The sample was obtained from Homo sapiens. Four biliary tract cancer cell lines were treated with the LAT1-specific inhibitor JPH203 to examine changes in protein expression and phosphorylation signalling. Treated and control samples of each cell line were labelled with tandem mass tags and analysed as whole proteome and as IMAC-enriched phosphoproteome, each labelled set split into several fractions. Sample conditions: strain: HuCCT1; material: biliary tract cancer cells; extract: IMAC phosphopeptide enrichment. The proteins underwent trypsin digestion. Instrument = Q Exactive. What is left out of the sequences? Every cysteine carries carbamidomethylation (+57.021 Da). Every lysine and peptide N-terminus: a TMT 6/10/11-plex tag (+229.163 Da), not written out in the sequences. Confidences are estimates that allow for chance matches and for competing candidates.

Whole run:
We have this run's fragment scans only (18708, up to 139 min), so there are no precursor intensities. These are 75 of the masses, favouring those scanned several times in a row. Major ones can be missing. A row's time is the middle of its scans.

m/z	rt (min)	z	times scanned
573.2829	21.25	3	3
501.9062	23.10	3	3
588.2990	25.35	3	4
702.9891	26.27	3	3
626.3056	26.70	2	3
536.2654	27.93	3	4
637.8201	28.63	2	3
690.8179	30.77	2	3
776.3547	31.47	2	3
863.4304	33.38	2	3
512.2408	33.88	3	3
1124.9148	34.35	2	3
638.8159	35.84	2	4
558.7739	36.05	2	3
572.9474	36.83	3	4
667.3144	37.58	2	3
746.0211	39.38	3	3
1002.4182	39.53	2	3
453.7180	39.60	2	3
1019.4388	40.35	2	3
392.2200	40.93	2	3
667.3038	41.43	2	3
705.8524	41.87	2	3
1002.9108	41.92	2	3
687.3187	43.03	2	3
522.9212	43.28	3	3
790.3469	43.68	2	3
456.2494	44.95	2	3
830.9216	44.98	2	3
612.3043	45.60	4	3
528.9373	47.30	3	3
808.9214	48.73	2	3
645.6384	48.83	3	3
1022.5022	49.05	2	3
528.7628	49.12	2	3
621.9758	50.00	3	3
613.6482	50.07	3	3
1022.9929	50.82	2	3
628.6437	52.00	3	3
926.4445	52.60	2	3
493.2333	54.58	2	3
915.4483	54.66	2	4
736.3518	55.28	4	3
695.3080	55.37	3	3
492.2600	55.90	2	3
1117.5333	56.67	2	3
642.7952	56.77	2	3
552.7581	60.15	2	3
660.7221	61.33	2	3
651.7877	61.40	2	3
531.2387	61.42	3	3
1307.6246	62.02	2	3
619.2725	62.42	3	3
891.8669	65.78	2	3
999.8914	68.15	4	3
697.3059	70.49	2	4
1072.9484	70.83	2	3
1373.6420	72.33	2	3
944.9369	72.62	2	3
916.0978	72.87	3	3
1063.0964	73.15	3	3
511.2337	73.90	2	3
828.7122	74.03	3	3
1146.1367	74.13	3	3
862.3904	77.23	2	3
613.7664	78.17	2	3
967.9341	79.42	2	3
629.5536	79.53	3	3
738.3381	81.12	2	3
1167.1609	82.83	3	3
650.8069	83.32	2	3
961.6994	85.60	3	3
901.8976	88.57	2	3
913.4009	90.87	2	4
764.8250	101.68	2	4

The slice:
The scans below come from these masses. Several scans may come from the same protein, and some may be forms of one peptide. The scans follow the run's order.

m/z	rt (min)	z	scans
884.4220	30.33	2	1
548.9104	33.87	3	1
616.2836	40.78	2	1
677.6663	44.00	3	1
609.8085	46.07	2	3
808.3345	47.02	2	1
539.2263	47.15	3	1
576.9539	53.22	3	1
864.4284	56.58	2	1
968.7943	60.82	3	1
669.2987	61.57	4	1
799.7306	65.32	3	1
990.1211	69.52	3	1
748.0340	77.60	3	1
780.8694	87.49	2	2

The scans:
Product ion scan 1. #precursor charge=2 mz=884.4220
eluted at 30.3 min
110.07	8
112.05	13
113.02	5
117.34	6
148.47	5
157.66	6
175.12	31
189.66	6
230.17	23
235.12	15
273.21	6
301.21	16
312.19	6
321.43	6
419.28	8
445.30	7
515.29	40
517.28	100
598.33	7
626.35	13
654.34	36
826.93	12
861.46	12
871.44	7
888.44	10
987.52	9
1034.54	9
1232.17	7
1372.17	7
What it could be:
- ATDHPHPST[Phospho]PATAR	very likely, 95%
- ATDHPHPS[Phospho]TPATAR	long shot, 5%
The peaks do not settle the modification site.
Source protein: Citron Rho-interacting kinase (CIT, O14578)
Ion assignments, assuming the first: [(110.07, "H immonium"), (175.12, "y1"), (230.17, "intact tag"), (235.12, "HP internal"), (273.21, "a1"), (301.21, "b1"), (515.29, "y5"), (517.28, "b3"), (598.33, "y6-H3PO4"), (626.35, "a4"), (654.34, "b4"), (888.44, "b6")]

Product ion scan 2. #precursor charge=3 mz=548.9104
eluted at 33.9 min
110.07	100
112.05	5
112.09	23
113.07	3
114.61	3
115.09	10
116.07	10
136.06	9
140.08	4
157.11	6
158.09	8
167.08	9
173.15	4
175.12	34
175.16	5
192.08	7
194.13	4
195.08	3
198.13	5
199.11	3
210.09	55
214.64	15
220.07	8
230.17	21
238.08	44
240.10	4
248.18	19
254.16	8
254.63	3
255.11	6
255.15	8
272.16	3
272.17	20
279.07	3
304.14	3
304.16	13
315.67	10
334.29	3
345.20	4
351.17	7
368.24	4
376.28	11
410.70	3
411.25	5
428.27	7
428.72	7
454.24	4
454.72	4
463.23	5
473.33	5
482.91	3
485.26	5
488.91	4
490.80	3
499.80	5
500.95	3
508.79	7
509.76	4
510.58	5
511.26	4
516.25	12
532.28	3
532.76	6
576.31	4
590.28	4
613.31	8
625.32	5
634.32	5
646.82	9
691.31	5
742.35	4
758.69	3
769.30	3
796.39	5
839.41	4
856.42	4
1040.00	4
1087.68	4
What it could be: unidentified

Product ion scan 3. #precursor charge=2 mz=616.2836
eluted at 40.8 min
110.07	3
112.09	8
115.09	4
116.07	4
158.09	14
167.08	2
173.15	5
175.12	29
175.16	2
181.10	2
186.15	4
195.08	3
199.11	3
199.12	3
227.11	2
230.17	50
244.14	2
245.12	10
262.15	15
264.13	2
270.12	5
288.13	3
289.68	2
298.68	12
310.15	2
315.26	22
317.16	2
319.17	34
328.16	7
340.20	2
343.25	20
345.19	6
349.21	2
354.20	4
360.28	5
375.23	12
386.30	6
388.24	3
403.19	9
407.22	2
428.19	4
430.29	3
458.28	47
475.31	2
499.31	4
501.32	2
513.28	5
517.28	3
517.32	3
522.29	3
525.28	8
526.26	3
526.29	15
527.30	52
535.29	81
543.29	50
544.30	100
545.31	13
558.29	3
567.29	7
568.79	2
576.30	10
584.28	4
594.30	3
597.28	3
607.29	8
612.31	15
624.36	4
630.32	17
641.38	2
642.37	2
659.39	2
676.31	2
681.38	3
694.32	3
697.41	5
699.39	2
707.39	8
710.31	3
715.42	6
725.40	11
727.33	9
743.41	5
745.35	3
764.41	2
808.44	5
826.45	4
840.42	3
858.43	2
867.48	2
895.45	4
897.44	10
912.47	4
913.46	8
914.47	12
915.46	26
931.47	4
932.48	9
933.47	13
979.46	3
What it could be:
- LDS[Phospho]PTM[Oxidation]SR	very likely, 90%
- LDSPT[Phospho]M[Oxidation]SR	long shot, 5%
The peaks do not settle the modification site.
Source protein: Sodium/hydrogen exchanger 1 (SLC9A1, P19634)
Ion assignments, assuming the first: [(112.09, "R-NH3 immonium"), (158.09, "y1-NH3"), (175.12, "y1"), (230.17, "intact tag"), (244.14, "y2-H2O"), (245.12, "y2-NH3"), (262.15, "y2"), (315.26, "a1"), (343.25, "b1"), (345.19, "y3-CH4SO"), (430.29, "a2"), (458.28, "b2"), (527.30, "b3-H3PO4"), (543.29, "y5-CH4SO"), (567.29, "precursor-H3PO4++"), (584.28, "precursor-CH4SO++"), (597.28, "a3"), (607.29, "y5"), (624.36, "b4-H3PO4"), (676.31, "y6-H3PO4"), (725.40, "b5-H3PO4")]

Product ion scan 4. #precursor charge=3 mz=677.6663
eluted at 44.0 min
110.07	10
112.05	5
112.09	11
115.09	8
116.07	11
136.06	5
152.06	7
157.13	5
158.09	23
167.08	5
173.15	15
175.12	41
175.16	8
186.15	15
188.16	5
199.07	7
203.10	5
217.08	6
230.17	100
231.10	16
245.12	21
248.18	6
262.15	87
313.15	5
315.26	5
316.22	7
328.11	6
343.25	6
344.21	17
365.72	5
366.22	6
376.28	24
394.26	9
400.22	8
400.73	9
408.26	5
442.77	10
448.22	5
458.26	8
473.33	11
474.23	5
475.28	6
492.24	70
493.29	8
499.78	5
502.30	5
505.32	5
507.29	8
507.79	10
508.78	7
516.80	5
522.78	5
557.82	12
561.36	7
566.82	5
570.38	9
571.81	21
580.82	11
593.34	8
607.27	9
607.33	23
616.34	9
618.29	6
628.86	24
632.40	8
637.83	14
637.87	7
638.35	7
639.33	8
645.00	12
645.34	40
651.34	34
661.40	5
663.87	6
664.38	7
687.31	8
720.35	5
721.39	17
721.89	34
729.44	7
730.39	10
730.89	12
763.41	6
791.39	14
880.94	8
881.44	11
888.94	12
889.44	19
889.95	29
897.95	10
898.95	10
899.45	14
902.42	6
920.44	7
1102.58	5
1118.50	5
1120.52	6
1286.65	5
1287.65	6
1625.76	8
What it could be:
- NNKS[Phospho]EEAIDTESR	near certain, 99%
Source protein: Spindle and kinetochore-associated protein 3 (SKA3, Q8IX90)
Ion assignments: [(112.09, "R-NH3 immonium"), (158.09, "y1-NH3"), (175.12, "y1"), (230.17, "intact tag"), (245.12, "y2-NH3"), (262.15, "y2"), (316.22, "a1"), (344.21, "b1"), (408.26, "b3++"), (442.77, "b4-H3PO4++"), (458.26, "b2"), (474.23, "y4-H2O"), (492.24, "y4"), (507.29, "b5-H3PO4++"), (507.79, "b5-H3PO4++ iso1"), (571.81, "b6-H3PO4++"), (607.27, "y5"), (607.33, "b7-H3PO4++"), (645.00, "precursor-H3PO4+++"), (663.87, "b8-H3PO4++"), (664.38, "b8-H3PO4++ iso1"), (720.35, "y6"), (721.39, "b9-H3PO4++"), (791.39, "y7"), (902.42, "y8-H2O"), (920.44, "y8"), (1118.50, "y10-H3PO4")]

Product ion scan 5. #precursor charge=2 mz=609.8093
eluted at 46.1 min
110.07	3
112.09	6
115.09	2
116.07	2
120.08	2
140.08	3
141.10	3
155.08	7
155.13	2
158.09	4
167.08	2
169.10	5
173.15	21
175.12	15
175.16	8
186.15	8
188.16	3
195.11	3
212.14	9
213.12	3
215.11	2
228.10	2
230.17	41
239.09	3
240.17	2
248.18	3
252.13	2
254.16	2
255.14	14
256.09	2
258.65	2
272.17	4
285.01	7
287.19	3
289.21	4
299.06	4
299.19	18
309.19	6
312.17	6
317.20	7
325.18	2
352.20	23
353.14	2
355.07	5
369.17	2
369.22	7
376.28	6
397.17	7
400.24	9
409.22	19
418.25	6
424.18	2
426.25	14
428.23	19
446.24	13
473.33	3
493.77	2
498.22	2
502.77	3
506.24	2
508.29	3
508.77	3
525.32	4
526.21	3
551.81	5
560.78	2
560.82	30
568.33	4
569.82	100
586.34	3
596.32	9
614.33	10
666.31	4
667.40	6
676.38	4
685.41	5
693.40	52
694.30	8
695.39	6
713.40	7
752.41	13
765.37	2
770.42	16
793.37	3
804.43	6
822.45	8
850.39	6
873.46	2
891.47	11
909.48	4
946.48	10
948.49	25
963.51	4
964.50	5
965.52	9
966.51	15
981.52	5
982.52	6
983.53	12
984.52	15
What it could be:
- S[Phospho]EPAVGPPR	near certain, 99%
Source protein: Sorbin and SH3 domain-containing protein 2 (SORBS2, O94875)
Ion assignments: [(112.09, "R-NH3 immonium"), (158.09, "y1-NH3"), (175.12, "y1"), (230.17, "intact tag"), (252.13, "GPP internal"), (254.16, "y2-H2O"), (255.14, "y2-NH3"), (272.17, "y2"), (325.18, "PAVG internal"), (352.20, "y3-NH3"), (369.17, "a1"), (369.22, "y3"), (397.17, "b1"), (409.22, "y4-NH3"), (426.25, "y4"), (428.23, "b2-H3PO4"), (498.22, "a2"), (508.29, "y5-NH3"), (525.32, "y5"), (526.21, "b2"), (560.82, "precursor-H3PO4++"), (596.32, "b4-H3PO4"), (666.31, "a4"), (676.38, "y7-NH3"), (693.40, "y7"), (694.30, "b4"), (695.39, "b5-H3PO4"), (752.41, "b6-H3PO4"), (765.37, "a5"), (793.37, "b5"), (804.43, "y8-H2O"), (822.45, "y8"), (850.39, "b6")]

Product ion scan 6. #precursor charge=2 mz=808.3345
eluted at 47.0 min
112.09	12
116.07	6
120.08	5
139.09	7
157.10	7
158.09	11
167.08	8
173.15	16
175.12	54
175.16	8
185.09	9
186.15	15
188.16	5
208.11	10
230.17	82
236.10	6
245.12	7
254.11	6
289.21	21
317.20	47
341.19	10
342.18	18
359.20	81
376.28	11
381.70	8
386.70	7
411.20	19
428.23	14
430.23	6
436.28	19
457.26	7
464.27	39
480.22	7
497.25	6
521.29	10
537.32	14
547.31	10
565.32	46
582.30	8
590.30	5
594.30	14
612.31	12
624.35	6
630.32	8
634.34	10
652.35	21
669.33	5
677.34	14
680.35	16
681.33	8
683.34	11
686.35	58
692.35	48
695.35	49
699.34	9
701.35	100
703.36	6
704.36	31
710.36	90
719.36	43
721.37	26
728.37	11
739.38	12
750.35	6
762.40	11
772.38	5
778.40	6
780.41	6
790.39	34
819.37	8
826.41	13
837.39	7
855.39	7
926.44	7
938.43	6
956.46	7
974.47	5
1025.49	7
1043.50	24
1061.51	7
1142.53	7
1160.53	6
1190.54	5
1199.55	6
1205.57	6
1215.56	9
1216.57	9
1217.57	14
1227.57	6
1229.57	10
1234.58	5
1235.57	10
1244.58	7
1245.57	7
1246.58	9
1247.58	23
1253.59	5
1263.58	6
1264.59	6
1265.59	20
What it could be:
- SFTSSS[Phospho]PSS[Phospho]PSR	long shot, 35%
- SFTSSSPS[Phospho]S[Phospho]PSR	long shot, 35%
- SFTSS[Phospho]S[Phospho]PSSPSR	long shot, 10%
- SFTSS[Phospho]SPSS[Phospho]PSR	long shot, 10%
The peaks do not settle the modification site.
Source protein: Sorbin and SH3 domain-containing protein 2 (SORBS2, O94875)
Ion assignments, assuming the first: [(112.09, "R-NH3 immonium"), (120.08, "F immonium"), (158.09, "y1-NH3"), (175.12, "y1"), (230.17, "intact tag"), (245.12, "y2-NH3"), (289.21, "a1"), (317.20, "b1"), (341.19, "y3-H2O"), (342.18, "y3-NH3"), (359.20, "y3"), (428.23, "y4-H3PO4"), (436.28, "a2"), (464.27, "b2"), (537.32, "a3"), (547.31, "b3-H2O"), (565.32, "b3"), (612.31, "y6-H3PO4"), (624.35, "a4"), (634.34, "b4-H2O"), (652.35, "b4"), (721.37, "b5-H2O"), (739.38, "b5")]

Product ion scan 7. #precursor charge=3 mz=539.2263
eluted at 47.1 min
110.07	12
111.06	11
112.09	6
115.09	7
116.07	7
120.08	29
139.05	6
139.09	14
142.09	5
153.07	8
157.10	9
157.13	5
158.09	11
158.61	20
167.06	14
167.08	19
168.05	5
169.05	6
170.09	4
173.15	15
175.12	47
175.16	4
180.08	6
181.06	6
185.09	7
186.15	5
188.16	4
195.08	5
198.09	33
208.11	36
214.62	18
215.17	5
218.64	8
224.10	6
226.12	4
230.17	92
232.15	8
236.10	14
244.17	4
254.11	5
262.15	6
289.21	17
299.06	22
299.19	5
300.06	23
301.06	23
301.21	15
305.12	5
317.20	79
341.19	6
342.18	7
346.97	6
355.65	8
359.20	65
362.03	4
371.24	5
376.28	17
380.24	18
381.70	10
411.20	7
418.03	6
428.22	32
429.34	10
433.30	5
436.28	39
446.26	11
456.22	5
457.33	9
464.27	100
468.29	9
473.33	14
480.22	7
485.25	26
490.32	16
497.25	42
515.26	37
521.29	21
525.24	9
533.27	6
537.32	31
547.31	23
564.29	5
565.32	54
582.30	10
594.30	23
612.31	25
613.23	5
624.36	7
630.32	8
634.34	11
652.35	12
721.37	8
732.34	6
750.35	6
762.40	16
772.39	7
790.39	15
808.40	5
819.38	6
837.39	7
What it could be:
- SFTSSS[Phospho]PSS[Phospho]PSR	likely, 75%
- SFTSS[Phospho]SPSS[Phospho]PSR	long shot, 20%
The peaks do not settle the modification site.
Source protein: Sorbin and SH3 domain-containing protein 2 (SORBS2, O94875)
Ion assignments, assuming the first: [(112.09, "R-NH3 immonium"), (120.08, "F immonium"), (157.10, "PS-CO internal"), (158.09, "y1-NH3"), (167.08, "PS-H2O internal"), (175.12, "y1"), (185.09, "PS internal"), (214.62, "y4-H3PO4++"), (230.17, "intact tag"), (262.15, "y2"), (289.21, "a1"), (317.20, "b1"), (341.19, "y3-H2O"), (342.18, "y3-NH3"), (355.65, "y6++"), (359.20, "y3"), (428.22, "y4-H3PO4"), (436.28, "a2"), (446.26, "b2-H2O"), (464.27, "b2"), (515.26, "y5-H3PO4"), (537.32, "a3"), (547.31, "b3-H2O"), (565.32, "b3"), (612.31, "y6-H3PO4"), (613.23, "y5"), (624.36, "a4"), (634.34, "b4-H2O"), (652.35, "b4"), (721.37, "b5-H2O"), (808.40, "b6-H3PO4")]

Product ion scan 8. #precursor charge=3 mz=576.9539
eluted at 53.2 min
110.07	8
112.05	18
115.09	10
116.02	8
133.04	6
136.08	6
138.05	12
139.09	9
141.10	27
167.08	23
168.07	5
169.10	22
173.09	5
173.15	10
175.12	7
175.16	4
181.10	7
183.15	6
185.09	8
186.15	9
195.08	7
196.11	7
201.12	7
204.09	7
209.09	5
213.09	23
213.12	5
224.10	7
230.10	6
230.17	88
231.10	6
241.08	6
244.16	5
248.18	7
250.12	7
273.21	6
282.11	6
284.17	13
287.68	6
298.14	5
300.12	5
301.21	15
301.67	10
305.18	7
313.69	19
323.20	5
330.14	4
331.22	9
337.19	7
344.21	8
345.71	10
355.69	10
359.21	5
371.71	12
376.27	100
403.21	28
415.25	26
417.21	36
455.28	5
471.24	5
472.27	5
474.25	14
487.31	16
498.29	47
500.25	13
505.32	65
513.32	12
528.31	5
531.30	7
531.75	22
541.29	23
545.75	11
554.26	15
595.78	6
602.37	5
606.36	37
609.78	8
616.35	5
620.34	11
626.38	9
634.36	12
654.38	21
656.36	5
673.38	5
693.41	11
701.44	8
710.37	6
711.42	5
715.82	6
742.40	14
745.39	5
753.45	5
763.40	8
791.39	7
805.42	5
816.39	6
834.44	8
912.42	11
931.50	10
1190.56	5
What it could be:
- ANT[Phospho]PDSDITEK	near certain, 99%
Source protein: SWI/SNF-related matrix-associated actin-dependent regulator of chromatin subfamily A containing DEAD/H box 1 (SMARCAD1, Q9H4L7)
Ion assignments: [(230.17, "intact tag"), (244.16, "y2-H2O++"), (273.21, "a1"), (282.11, "PDS-H2O internal"), (300.12, "PDS internal"), (301.21, "b1"), (376.27, "y1"), (415.25, "b2"), (487.31, "y2-H2O"), (498.29, "b3-H3PO4"), (505.32, "y2"), (606.36, "y3"), (701.44, "y4-H2O"), (710.37, "b5-H3PO4"), (912.42, "b7-H3PO4")]

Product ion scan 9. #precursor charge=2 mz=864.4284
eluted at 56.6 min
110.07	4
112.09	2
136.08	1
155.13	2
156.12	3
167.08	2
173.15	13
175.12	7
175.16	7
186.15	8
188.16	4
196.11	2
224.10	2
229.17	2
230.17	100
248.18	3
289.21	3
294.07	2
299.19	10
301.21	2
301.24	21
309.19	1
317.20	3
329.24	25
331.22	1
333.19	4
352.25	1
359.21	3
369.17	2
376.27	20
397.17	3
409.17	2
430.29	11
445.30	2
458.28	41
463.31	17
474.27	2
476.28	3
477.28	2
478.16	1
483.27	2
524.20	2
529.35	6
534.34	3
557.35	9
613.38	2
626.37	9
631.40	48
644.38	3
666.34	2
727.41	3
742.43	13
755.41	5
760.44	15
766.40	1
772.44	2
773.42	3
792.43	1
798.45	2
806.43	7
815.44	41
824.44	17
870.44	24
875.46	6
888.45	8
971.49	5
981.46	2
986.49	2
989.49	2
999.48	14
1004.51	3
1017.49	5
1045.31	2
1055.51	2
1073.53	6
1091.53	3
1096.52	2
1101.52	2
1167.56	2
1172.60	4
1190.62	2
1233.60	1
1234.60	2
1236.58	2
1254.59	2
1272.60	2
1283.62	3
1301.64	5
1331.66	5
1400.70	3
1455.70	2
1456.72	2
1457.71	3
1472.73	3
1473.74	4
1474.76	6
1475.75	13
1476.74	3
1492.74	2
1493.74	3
What it could be:
- VEVS[Phospho]EDEPASK	near certain, 99%
Source protein: Surfeit locus protein 6 (SURF6, O75683)
Ion assignments: [(230.17, "intact tag"), (301.24, "a1"), (329.24, "b1"), (376.27, "y1"), (430.29, "a2"), (445.30, "y2-H2O"), (458.28, "b2"), (463.31, "y2"), (529.35, "a3"), (534.34, "y3"), (557.35, "b3"), (613.38, "y4-H2O"), (626.37, "b4-H3PO4"), (631.40, "y4"), (742.43, "y5-H2O"), (755.41, "b5-H3PO4"), (760.44, "y5"), (815.44, "precursor-H3PO4++"), (870.44, "b6-H3PO4"), (875.46, "y6"), (986.49, "y7-H2O"), (999.48, "b7-H3PO4"), (1004.51, "y7"), (1073.53, "y8-H3PO4"), (1096.52, "b8-H3PO4"), (1167.56, "b9-H3PO4"), (1172.60, "y9-H3PO4"), (1254.59, "b10-H3PO4"), (1301.64, "y10-H3PO4")]

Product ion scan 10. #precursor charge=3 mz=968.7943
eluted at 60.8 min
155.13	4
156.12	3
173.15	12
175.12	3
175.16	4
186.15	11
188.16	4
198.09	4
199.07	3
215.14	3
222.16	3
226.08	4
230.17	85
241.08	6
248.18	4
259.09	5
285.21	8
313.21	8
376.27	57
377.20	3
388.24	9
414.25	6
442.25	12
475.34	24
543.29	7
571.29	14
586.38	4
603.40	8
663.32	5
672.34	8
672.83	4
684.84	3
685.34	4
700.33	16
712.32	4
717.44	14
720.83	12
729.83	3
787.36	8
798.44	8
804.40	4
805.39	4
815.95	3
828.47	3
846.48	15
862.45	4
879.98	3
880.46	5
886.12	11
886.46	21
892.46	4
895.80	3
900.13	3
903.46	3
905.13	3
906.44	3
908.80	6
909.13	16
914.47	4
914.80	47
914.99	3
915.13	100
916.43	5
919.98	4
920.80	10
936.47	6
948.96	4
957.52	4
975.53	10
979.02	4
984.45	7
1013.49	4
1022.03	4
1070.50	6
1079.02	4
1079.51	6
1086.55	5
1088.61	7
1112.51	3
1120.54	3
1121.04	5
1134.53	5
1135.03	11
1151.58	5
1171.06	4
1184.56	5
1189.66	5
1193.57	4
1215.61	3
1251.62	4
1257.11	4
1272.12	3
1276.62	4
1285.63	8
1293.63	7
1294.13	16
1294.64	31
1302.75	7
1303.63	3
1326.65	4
What it could be:
- M[Oxidation]EEES[Phospho]QSQGRDLTLEENQVK	likely, 65%
- M[Oxidation]EEESQS[Phospho]QGRDLTLEENQVK	long shot, 35%
The peaks do not settle the modification site.
Source protein: Structural maintenance of chromosomes protein 1A (SMC1A, Q14683)
Ion assignments, assuming the first: [(230.17, "intact tag"), (376.27, "y1"), (377.20, "b1"), (442.25, "b2-CH4SO"), (475.34, "y2"), (571.29, "b3-CH4SO"), (586.38, "y3-NH3"), (603.40, "y3"), (700.33, "b4-CH4SO"), (717.44, "y4"), (815.95, "y12++"), (828.47, "y5-H2O"), (846.48, "y5"), (879.98, "y13++"), (914.99, "y14-NH3++"), (957.52, "y6-H2O"), (975.53, "y6"), (979.02, "y15-NH3++"), (1022.03, "y16-H3PO4++"), (1086.55, "y17-H3PO4++"), (1088.61, "y7"), (1189.66, "y8"), (1215.61, "y19-H3PO4++"), (1302.75, "y9")]

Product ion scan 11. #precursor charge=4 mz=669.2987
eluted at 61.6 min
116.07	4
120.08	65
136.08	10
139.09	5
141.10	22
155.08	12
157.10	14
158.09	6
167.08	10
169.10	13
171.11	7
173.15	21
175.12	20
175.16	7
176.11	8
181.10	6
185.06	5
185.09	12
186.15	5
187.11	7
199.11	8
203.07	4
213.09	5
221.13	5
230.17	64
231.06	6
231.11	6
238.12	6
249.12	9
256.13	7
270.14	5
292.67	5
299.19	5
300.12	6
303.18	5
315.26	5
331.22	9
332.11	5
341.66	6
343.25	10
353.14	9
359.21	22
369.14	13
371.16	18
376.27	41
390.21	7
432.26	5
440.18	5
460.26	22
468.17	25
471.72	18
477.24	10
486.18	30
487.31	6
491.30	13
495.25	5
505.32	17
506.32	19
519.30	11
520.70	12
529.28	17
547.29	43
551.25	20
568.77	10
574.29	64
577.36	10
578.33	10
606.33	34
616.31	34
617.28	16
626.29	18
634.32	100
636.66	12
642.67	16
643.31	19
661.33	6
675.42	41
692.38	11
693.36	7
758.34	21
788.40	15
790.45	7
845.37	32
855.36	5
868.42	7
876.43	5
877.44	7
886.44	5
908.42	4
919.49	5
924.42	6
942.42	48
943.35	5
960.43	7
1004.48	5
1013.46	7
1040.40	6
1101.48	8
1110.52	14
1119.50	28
What it could be:
- ETSSPGTDDVFTPAPSDS[Phospho]PSSQR	very likely, 95%
Source protein: Sodium/hydrogen exchanger 1 (SLC9A1, P19634)
Ion assignments: [(120.08, "F immonium"), (141.10, "PA-CO internal"), (155.08, "PG internal"), (157.10, "SP-CO internal"), (158.09, "y1-NH3"), (167.08, "SP-H2O internal"), (169.10, "PA internal"), (171.11, "TP-CO internal"), (175.12, "y1"), (181.10, "TP-H2O internal"), (185.06, "SD-H2O internal"), (185.09, "SP internal"), (199.11, "TP internal"), (203.07, "SD internal"), (221.13, "FT-CO internal"), (230.17, "intact tag"), (231.06, "DD internal"), (231.11, "FT-H2O internal"), (238.12, "PGT-H2O internal"), (249.12, "FT internal"), (256.13, "PGT internal"), (270.14, "TPA internal"), (300.12, "PSD internal"), (303.18, "y2"), (331.22, "a1"), (332.11, "TDD internal"), (359.21, "b1"), (371.16, "PGTD internal"), (390.21, "y3"), (432.26, "a2"), (460.26, "b2"), (471.72, "y9-H3PO4++"), (477.24, "y4"), (486.18, "PGTDD internal"), (519.30, "a3"), (520.70, "y9++"), (529.28, "b3-H2O"), (547.29, "b3"), (574.29, "y5"), (606.33, "a4"), (616.31, "b4-H2O"), (634.32, "b4"), (643.31, "y6-H3PO4"), (758.34, "y7-H3PO4"), (788.40, "b6"), (845.37, "y8-H3PO4"), (942.42, "y9-H3PO4"), (943.35, "y8"), (1004.48, "b8"), (1013.46, "y10-H3PO4"), (1040.40, "y9"), (1101.48, "b9-H2O"), (1110.52, "y11-H3PO4"), (1119.50, "b9")]

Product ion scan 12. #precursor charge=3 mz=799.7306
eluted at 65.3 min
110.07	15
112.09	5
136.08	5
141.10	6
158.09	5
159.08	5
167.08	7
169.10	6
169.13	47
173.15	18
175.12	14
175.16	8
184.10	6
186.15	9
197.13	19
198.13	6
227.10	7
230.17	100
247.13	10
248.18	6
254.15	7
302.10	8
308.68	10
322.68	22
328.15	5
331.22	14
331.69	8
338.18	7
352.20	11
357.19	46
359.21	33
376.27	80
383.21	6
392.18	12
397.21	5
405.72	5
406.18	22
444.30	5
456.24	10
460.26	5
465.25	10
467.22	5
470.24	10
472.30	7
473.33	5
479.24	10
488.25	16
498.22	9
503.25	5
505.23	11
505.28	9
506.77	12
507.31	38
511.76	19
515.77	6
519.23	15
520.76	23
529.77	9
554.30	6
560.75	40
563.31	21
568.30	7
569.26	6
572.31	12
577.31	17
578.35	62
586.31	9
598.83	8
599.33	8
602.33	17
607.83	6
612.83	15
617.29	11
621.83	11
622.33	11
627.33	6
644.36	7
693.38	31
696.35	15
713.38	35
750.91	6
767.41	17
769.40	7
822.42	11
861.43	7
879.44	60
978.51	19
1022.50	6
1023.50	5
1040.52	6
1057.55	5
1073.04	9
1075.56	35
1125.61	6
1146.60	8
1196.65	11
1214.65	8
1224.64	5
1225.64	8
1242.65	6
What it could be:
- EERSPQ[Deamidated]T[Phospho]LAPVGEDAMK	likely, 70%
- EERS[Phospho]PQTLAPVGEDAMK selected as M+1	long shot, 15%
Source protein: Symplekin (SYMPK, Q92797)
Ion assignments, assuming the first: [(112.09, "R-NH3 immonium"), (141.10, "AP-CO internal"), (169.10, "AP internal"), (169.13, "PV-CO internal"), (197.13, "PV internal"), (198.13, "PV internal iso1"), (227.10, "PQ[Deamidated] internal"), (230.17, "intact tag"), (254.15, "PVG internal"), (302.10, "GED internal"), (322.68, "b3++"), (331.22, "a1"), (357.19, "b4-H2O++"), (359.21, "b1"), (376.27, "y1"), (405.72, "b5-H2O++"), (460.26, "a2"), (470.24, "b2-H2O"), (479.24, "b6++"), (488.25, "b2"), (498.22, "PVGED internal"), (507.31, "y2"), (520.76, "b7-H3PO4++"), (529.77, "y8-NH3++"), (560.75, "b7-H2O++"), (569.26, "PVGEDA internal"), (577.31, "b8-H3PO4++"), (578.35, "y3"), (612.83, "b9-H3PO4++"), (617.29, "b8-H2O++"), (621.83, "y10-NH3++"), (622.33, "y10-NH3++ iso1"), (627.33, "b3-NH3"), (644.36, "b3"), (693.38, "y4"), (713.38, "b4-H2O"), (822.42, "y5"), (861.43, "y6-H2O"), (879.44, "y6"), (978.51, "y7"), (1040.52, "b7-H3PO4"), (1057.55, "y8-H2O"), (1075.56, "y8"), (1146.60, "y9"), (1224.64, "b9-H3PO4"), (1225.64, "b9-H3PO4 iso1"), (1242.65, "y10-NH3")]

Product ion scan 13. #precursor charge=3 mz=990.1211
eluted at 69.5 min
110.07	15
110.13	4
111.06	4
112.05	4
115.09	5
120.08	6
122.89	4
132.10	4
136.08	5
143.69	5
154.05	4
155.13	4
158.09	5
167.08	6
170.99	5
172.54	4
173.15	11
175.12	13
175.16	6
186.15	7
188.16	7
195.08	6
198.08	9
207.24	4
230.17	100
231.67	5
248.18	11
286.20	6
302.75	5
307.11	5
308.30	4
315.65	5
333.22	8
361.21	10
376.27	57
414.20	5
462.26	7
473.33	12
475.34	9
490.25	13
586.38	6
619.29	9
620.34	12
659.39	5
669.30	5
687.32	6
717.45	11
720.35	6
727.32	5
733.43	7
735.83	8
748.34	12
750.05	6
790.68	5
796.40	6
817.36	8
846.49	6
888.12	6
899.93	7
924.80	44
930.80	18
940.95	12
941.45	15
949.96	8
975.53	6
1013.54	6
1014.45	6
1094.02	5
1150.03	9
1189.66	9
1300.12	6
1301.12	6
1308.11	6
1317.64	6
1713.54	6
What it could be:
- MEEES[Phospho]QS[Phospho]QGRDLTLEENQVK	likely, 65%
- MEEES[Phospho]QSQGRDLT[Phospho]LEENQVK	long shot, 20%
- MEEESQS[Phospho]QGRDLT[Phospho]LEENQVK	long shot, 10%
The peaks do not settle the modification site.
Source protein: Structural maintenance of chromosomes protein 1A (SMC1A, Q14683)
Ion assignments, assuming the first: [(230.17, "intact tag"), (333.22, "a1"), (361.21, "b1"), (376.27, "y1"), (462.26, "a2"), (475.34, "y2"), (490.25, "b2"), (586.38, "y3-NH3"), (619.29, "b3"), (717.45, "y4"), (720.35, "a4"), (748.34, "b4"), (817.36, "b5-H3PO4"), (846.49, "y5"), (975.53, "y6"), (1189.66, "y8")]

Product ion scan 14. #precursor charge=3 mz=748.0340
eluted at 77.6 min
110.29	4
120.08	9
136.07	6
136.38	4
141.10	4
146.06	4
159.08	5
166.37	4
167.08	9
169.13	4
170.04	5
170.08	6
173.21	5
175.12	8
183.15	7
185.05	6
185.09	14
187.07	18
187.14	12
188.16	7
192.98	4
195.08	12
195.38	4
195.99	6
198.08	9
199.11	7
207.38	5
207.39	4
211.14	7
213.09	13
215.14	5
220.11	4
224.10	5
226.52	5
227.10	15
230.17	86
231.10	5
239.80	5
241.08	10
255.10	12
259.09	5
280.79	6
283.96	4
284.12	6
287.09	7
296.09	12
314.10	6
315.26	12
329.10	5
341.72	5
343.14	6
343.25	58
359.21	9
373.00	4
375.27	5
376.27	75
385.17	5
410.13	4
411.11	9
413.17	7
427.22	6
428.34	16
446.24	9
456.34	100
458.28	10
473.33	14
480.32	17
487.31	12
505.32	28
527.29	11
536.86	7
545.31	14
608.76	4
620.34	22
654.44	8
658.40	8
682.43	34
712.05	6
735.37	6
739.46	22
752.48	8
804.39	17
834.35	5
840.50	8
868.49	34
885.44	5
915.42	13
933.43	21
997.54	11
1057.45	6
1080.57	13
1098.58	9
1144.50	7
What it could be:
- LLPEGEETLES[Phospho]DDEK	near certain, 98%
Source protein: UPF0690 protein C1orf52 (C1orf52, Q8N6N3)
Ion assignments: [(159.08, "EG-CO internal"), (183.15, "LP-CO internal"), (187.07, "EG internal"), (187.14, "TL-CO internal"), (199.11, "PE-CO internal"), (211.14, "LP internal"), (213.09, "ET-H2O internal"), (215.14, "TL internal"), (227.10, "PE internal"), (230.17, "intact tag"), (231.10, "ET internal"), (241.08, "EE-H2O internal"), (259.09, "EE internal"), (284.12, "PEG internal"), (315.26, "a1"), (343.25, "b1"), (376.27, "y1"), (410.13, "LES[Phospho] internal"), (413.17, "PEGE internal"), (428.34, "a2"), (456.34, "b2"), (487.31, "y2-H2O"), (505.32, "y2"), (620.34, "y3"), (654.44, "a4"), (682.43, "b4"), (735.37, "y4"), (739.46, "b5"), (804.39, "y5-H3PO4"), (840.50, "a6"), (868.49, "b6"), (933.43, "y6-H3PO4"), (997.54, "b7"), (1080.57, "b8-H2O"), (1098.58, "b8"), (1144.50, "y7")]

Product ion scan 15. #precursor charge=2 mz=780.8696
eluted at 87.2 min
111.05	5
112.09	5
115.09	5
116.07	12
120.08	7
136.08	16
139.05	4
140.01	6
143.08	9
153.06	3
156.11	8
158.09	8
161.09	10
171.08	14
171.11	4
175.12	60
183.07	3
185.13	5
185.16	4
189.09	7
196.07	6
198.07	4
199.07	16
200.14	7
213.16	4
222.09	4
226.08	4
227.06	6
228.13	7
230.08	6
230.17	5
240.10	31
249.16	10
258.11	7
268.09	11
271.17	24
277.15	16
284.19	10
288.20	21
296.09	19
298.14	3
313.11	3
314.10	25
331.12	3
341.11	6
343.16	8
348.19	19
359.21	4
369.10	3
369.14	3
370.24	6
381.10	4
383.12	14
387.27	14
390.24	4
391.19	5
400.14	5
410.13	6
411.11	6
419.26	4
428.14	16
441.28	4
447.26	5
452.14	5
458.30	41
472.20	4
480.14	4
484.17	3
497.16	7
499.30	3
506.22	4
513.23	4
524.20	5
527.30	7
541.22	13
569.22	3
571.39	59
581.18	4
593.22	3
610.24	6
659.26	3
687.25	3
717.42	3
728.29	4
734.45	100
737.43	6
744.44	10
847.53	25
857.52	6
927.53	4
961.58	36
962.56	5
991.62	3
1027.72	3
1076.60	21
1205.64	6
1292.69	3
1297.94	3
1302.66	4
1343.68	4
What it could be: no reliable match

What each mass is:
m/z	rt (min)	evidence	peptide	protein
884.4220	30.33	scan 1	ATDHPHPST[Phospho]PATAR (site uncertain)	CIT
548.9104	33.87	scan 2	no label	-
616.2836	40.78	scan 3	LDS[Phospho]PTM[Oxidation]SR (site uncertain)	SLC9A1
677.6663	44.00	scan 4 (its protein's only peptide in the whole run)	NNKS[Phospho]EEAIDTESR	SKA3 (rests on one peptide)
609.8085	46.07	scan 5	S[Phospho]EPAVGPPR	SORBS2
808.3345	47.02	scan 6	SFTSSS[Phospho]PSS[Phospho]PSR (site uncertain)	SORBS2
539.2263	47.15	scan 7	SFTSSS[Phospho]PSS[Phospho]PSR (site uncertain)	SORBS2
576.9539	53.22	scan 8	ANT[Phospho]PDSDITEK	SMARCAD1
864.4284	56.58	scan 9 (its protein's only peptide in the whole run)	VEVS[Phospho]EDEPASK	SURF6 (rests on one peptide)
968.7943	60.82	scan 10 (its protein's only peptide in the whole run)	M[Oxidation]EEES[Phospho]QSQGRDLTLEENQVK (site uncertain)	SMC1A (rests on one peptide)
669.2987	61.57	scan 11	ETSSPGTDDVFTPAPSDS[Phospho]PSSQR	SLC9A1
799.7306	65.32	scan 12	EERSPQ[Deamidated]T[Phospho]LAPVGEDAMK (modification uncertain)	SYMPK
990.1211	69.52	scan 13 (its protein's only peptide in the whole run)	MEEES[Phospho]QS[Phospho]QGRDLTLEENQVK (site uncertain)	SMC1A (rests on one peptide)
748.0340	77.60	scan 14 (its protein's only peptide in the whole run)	LLPEGEETLES[Phospho]DDEK	C1orf52 (rests on one peptide)
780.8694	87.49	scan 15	no label	-

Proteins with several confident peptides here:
- Scans 3 and 11: 2 peptides of Sodium/hydrogen exchanger 1 (SLC9A1, P19634). These scans cover residues 691-698 and 768-790 of its 815 residues.
- Scans 5, 6 and 7: 2 peptides of Sorbin and SH3 domain-containing protein 2 (SORBS2, O94875). These scans cover residues 259-267 and 294-305 of its 1100 residues.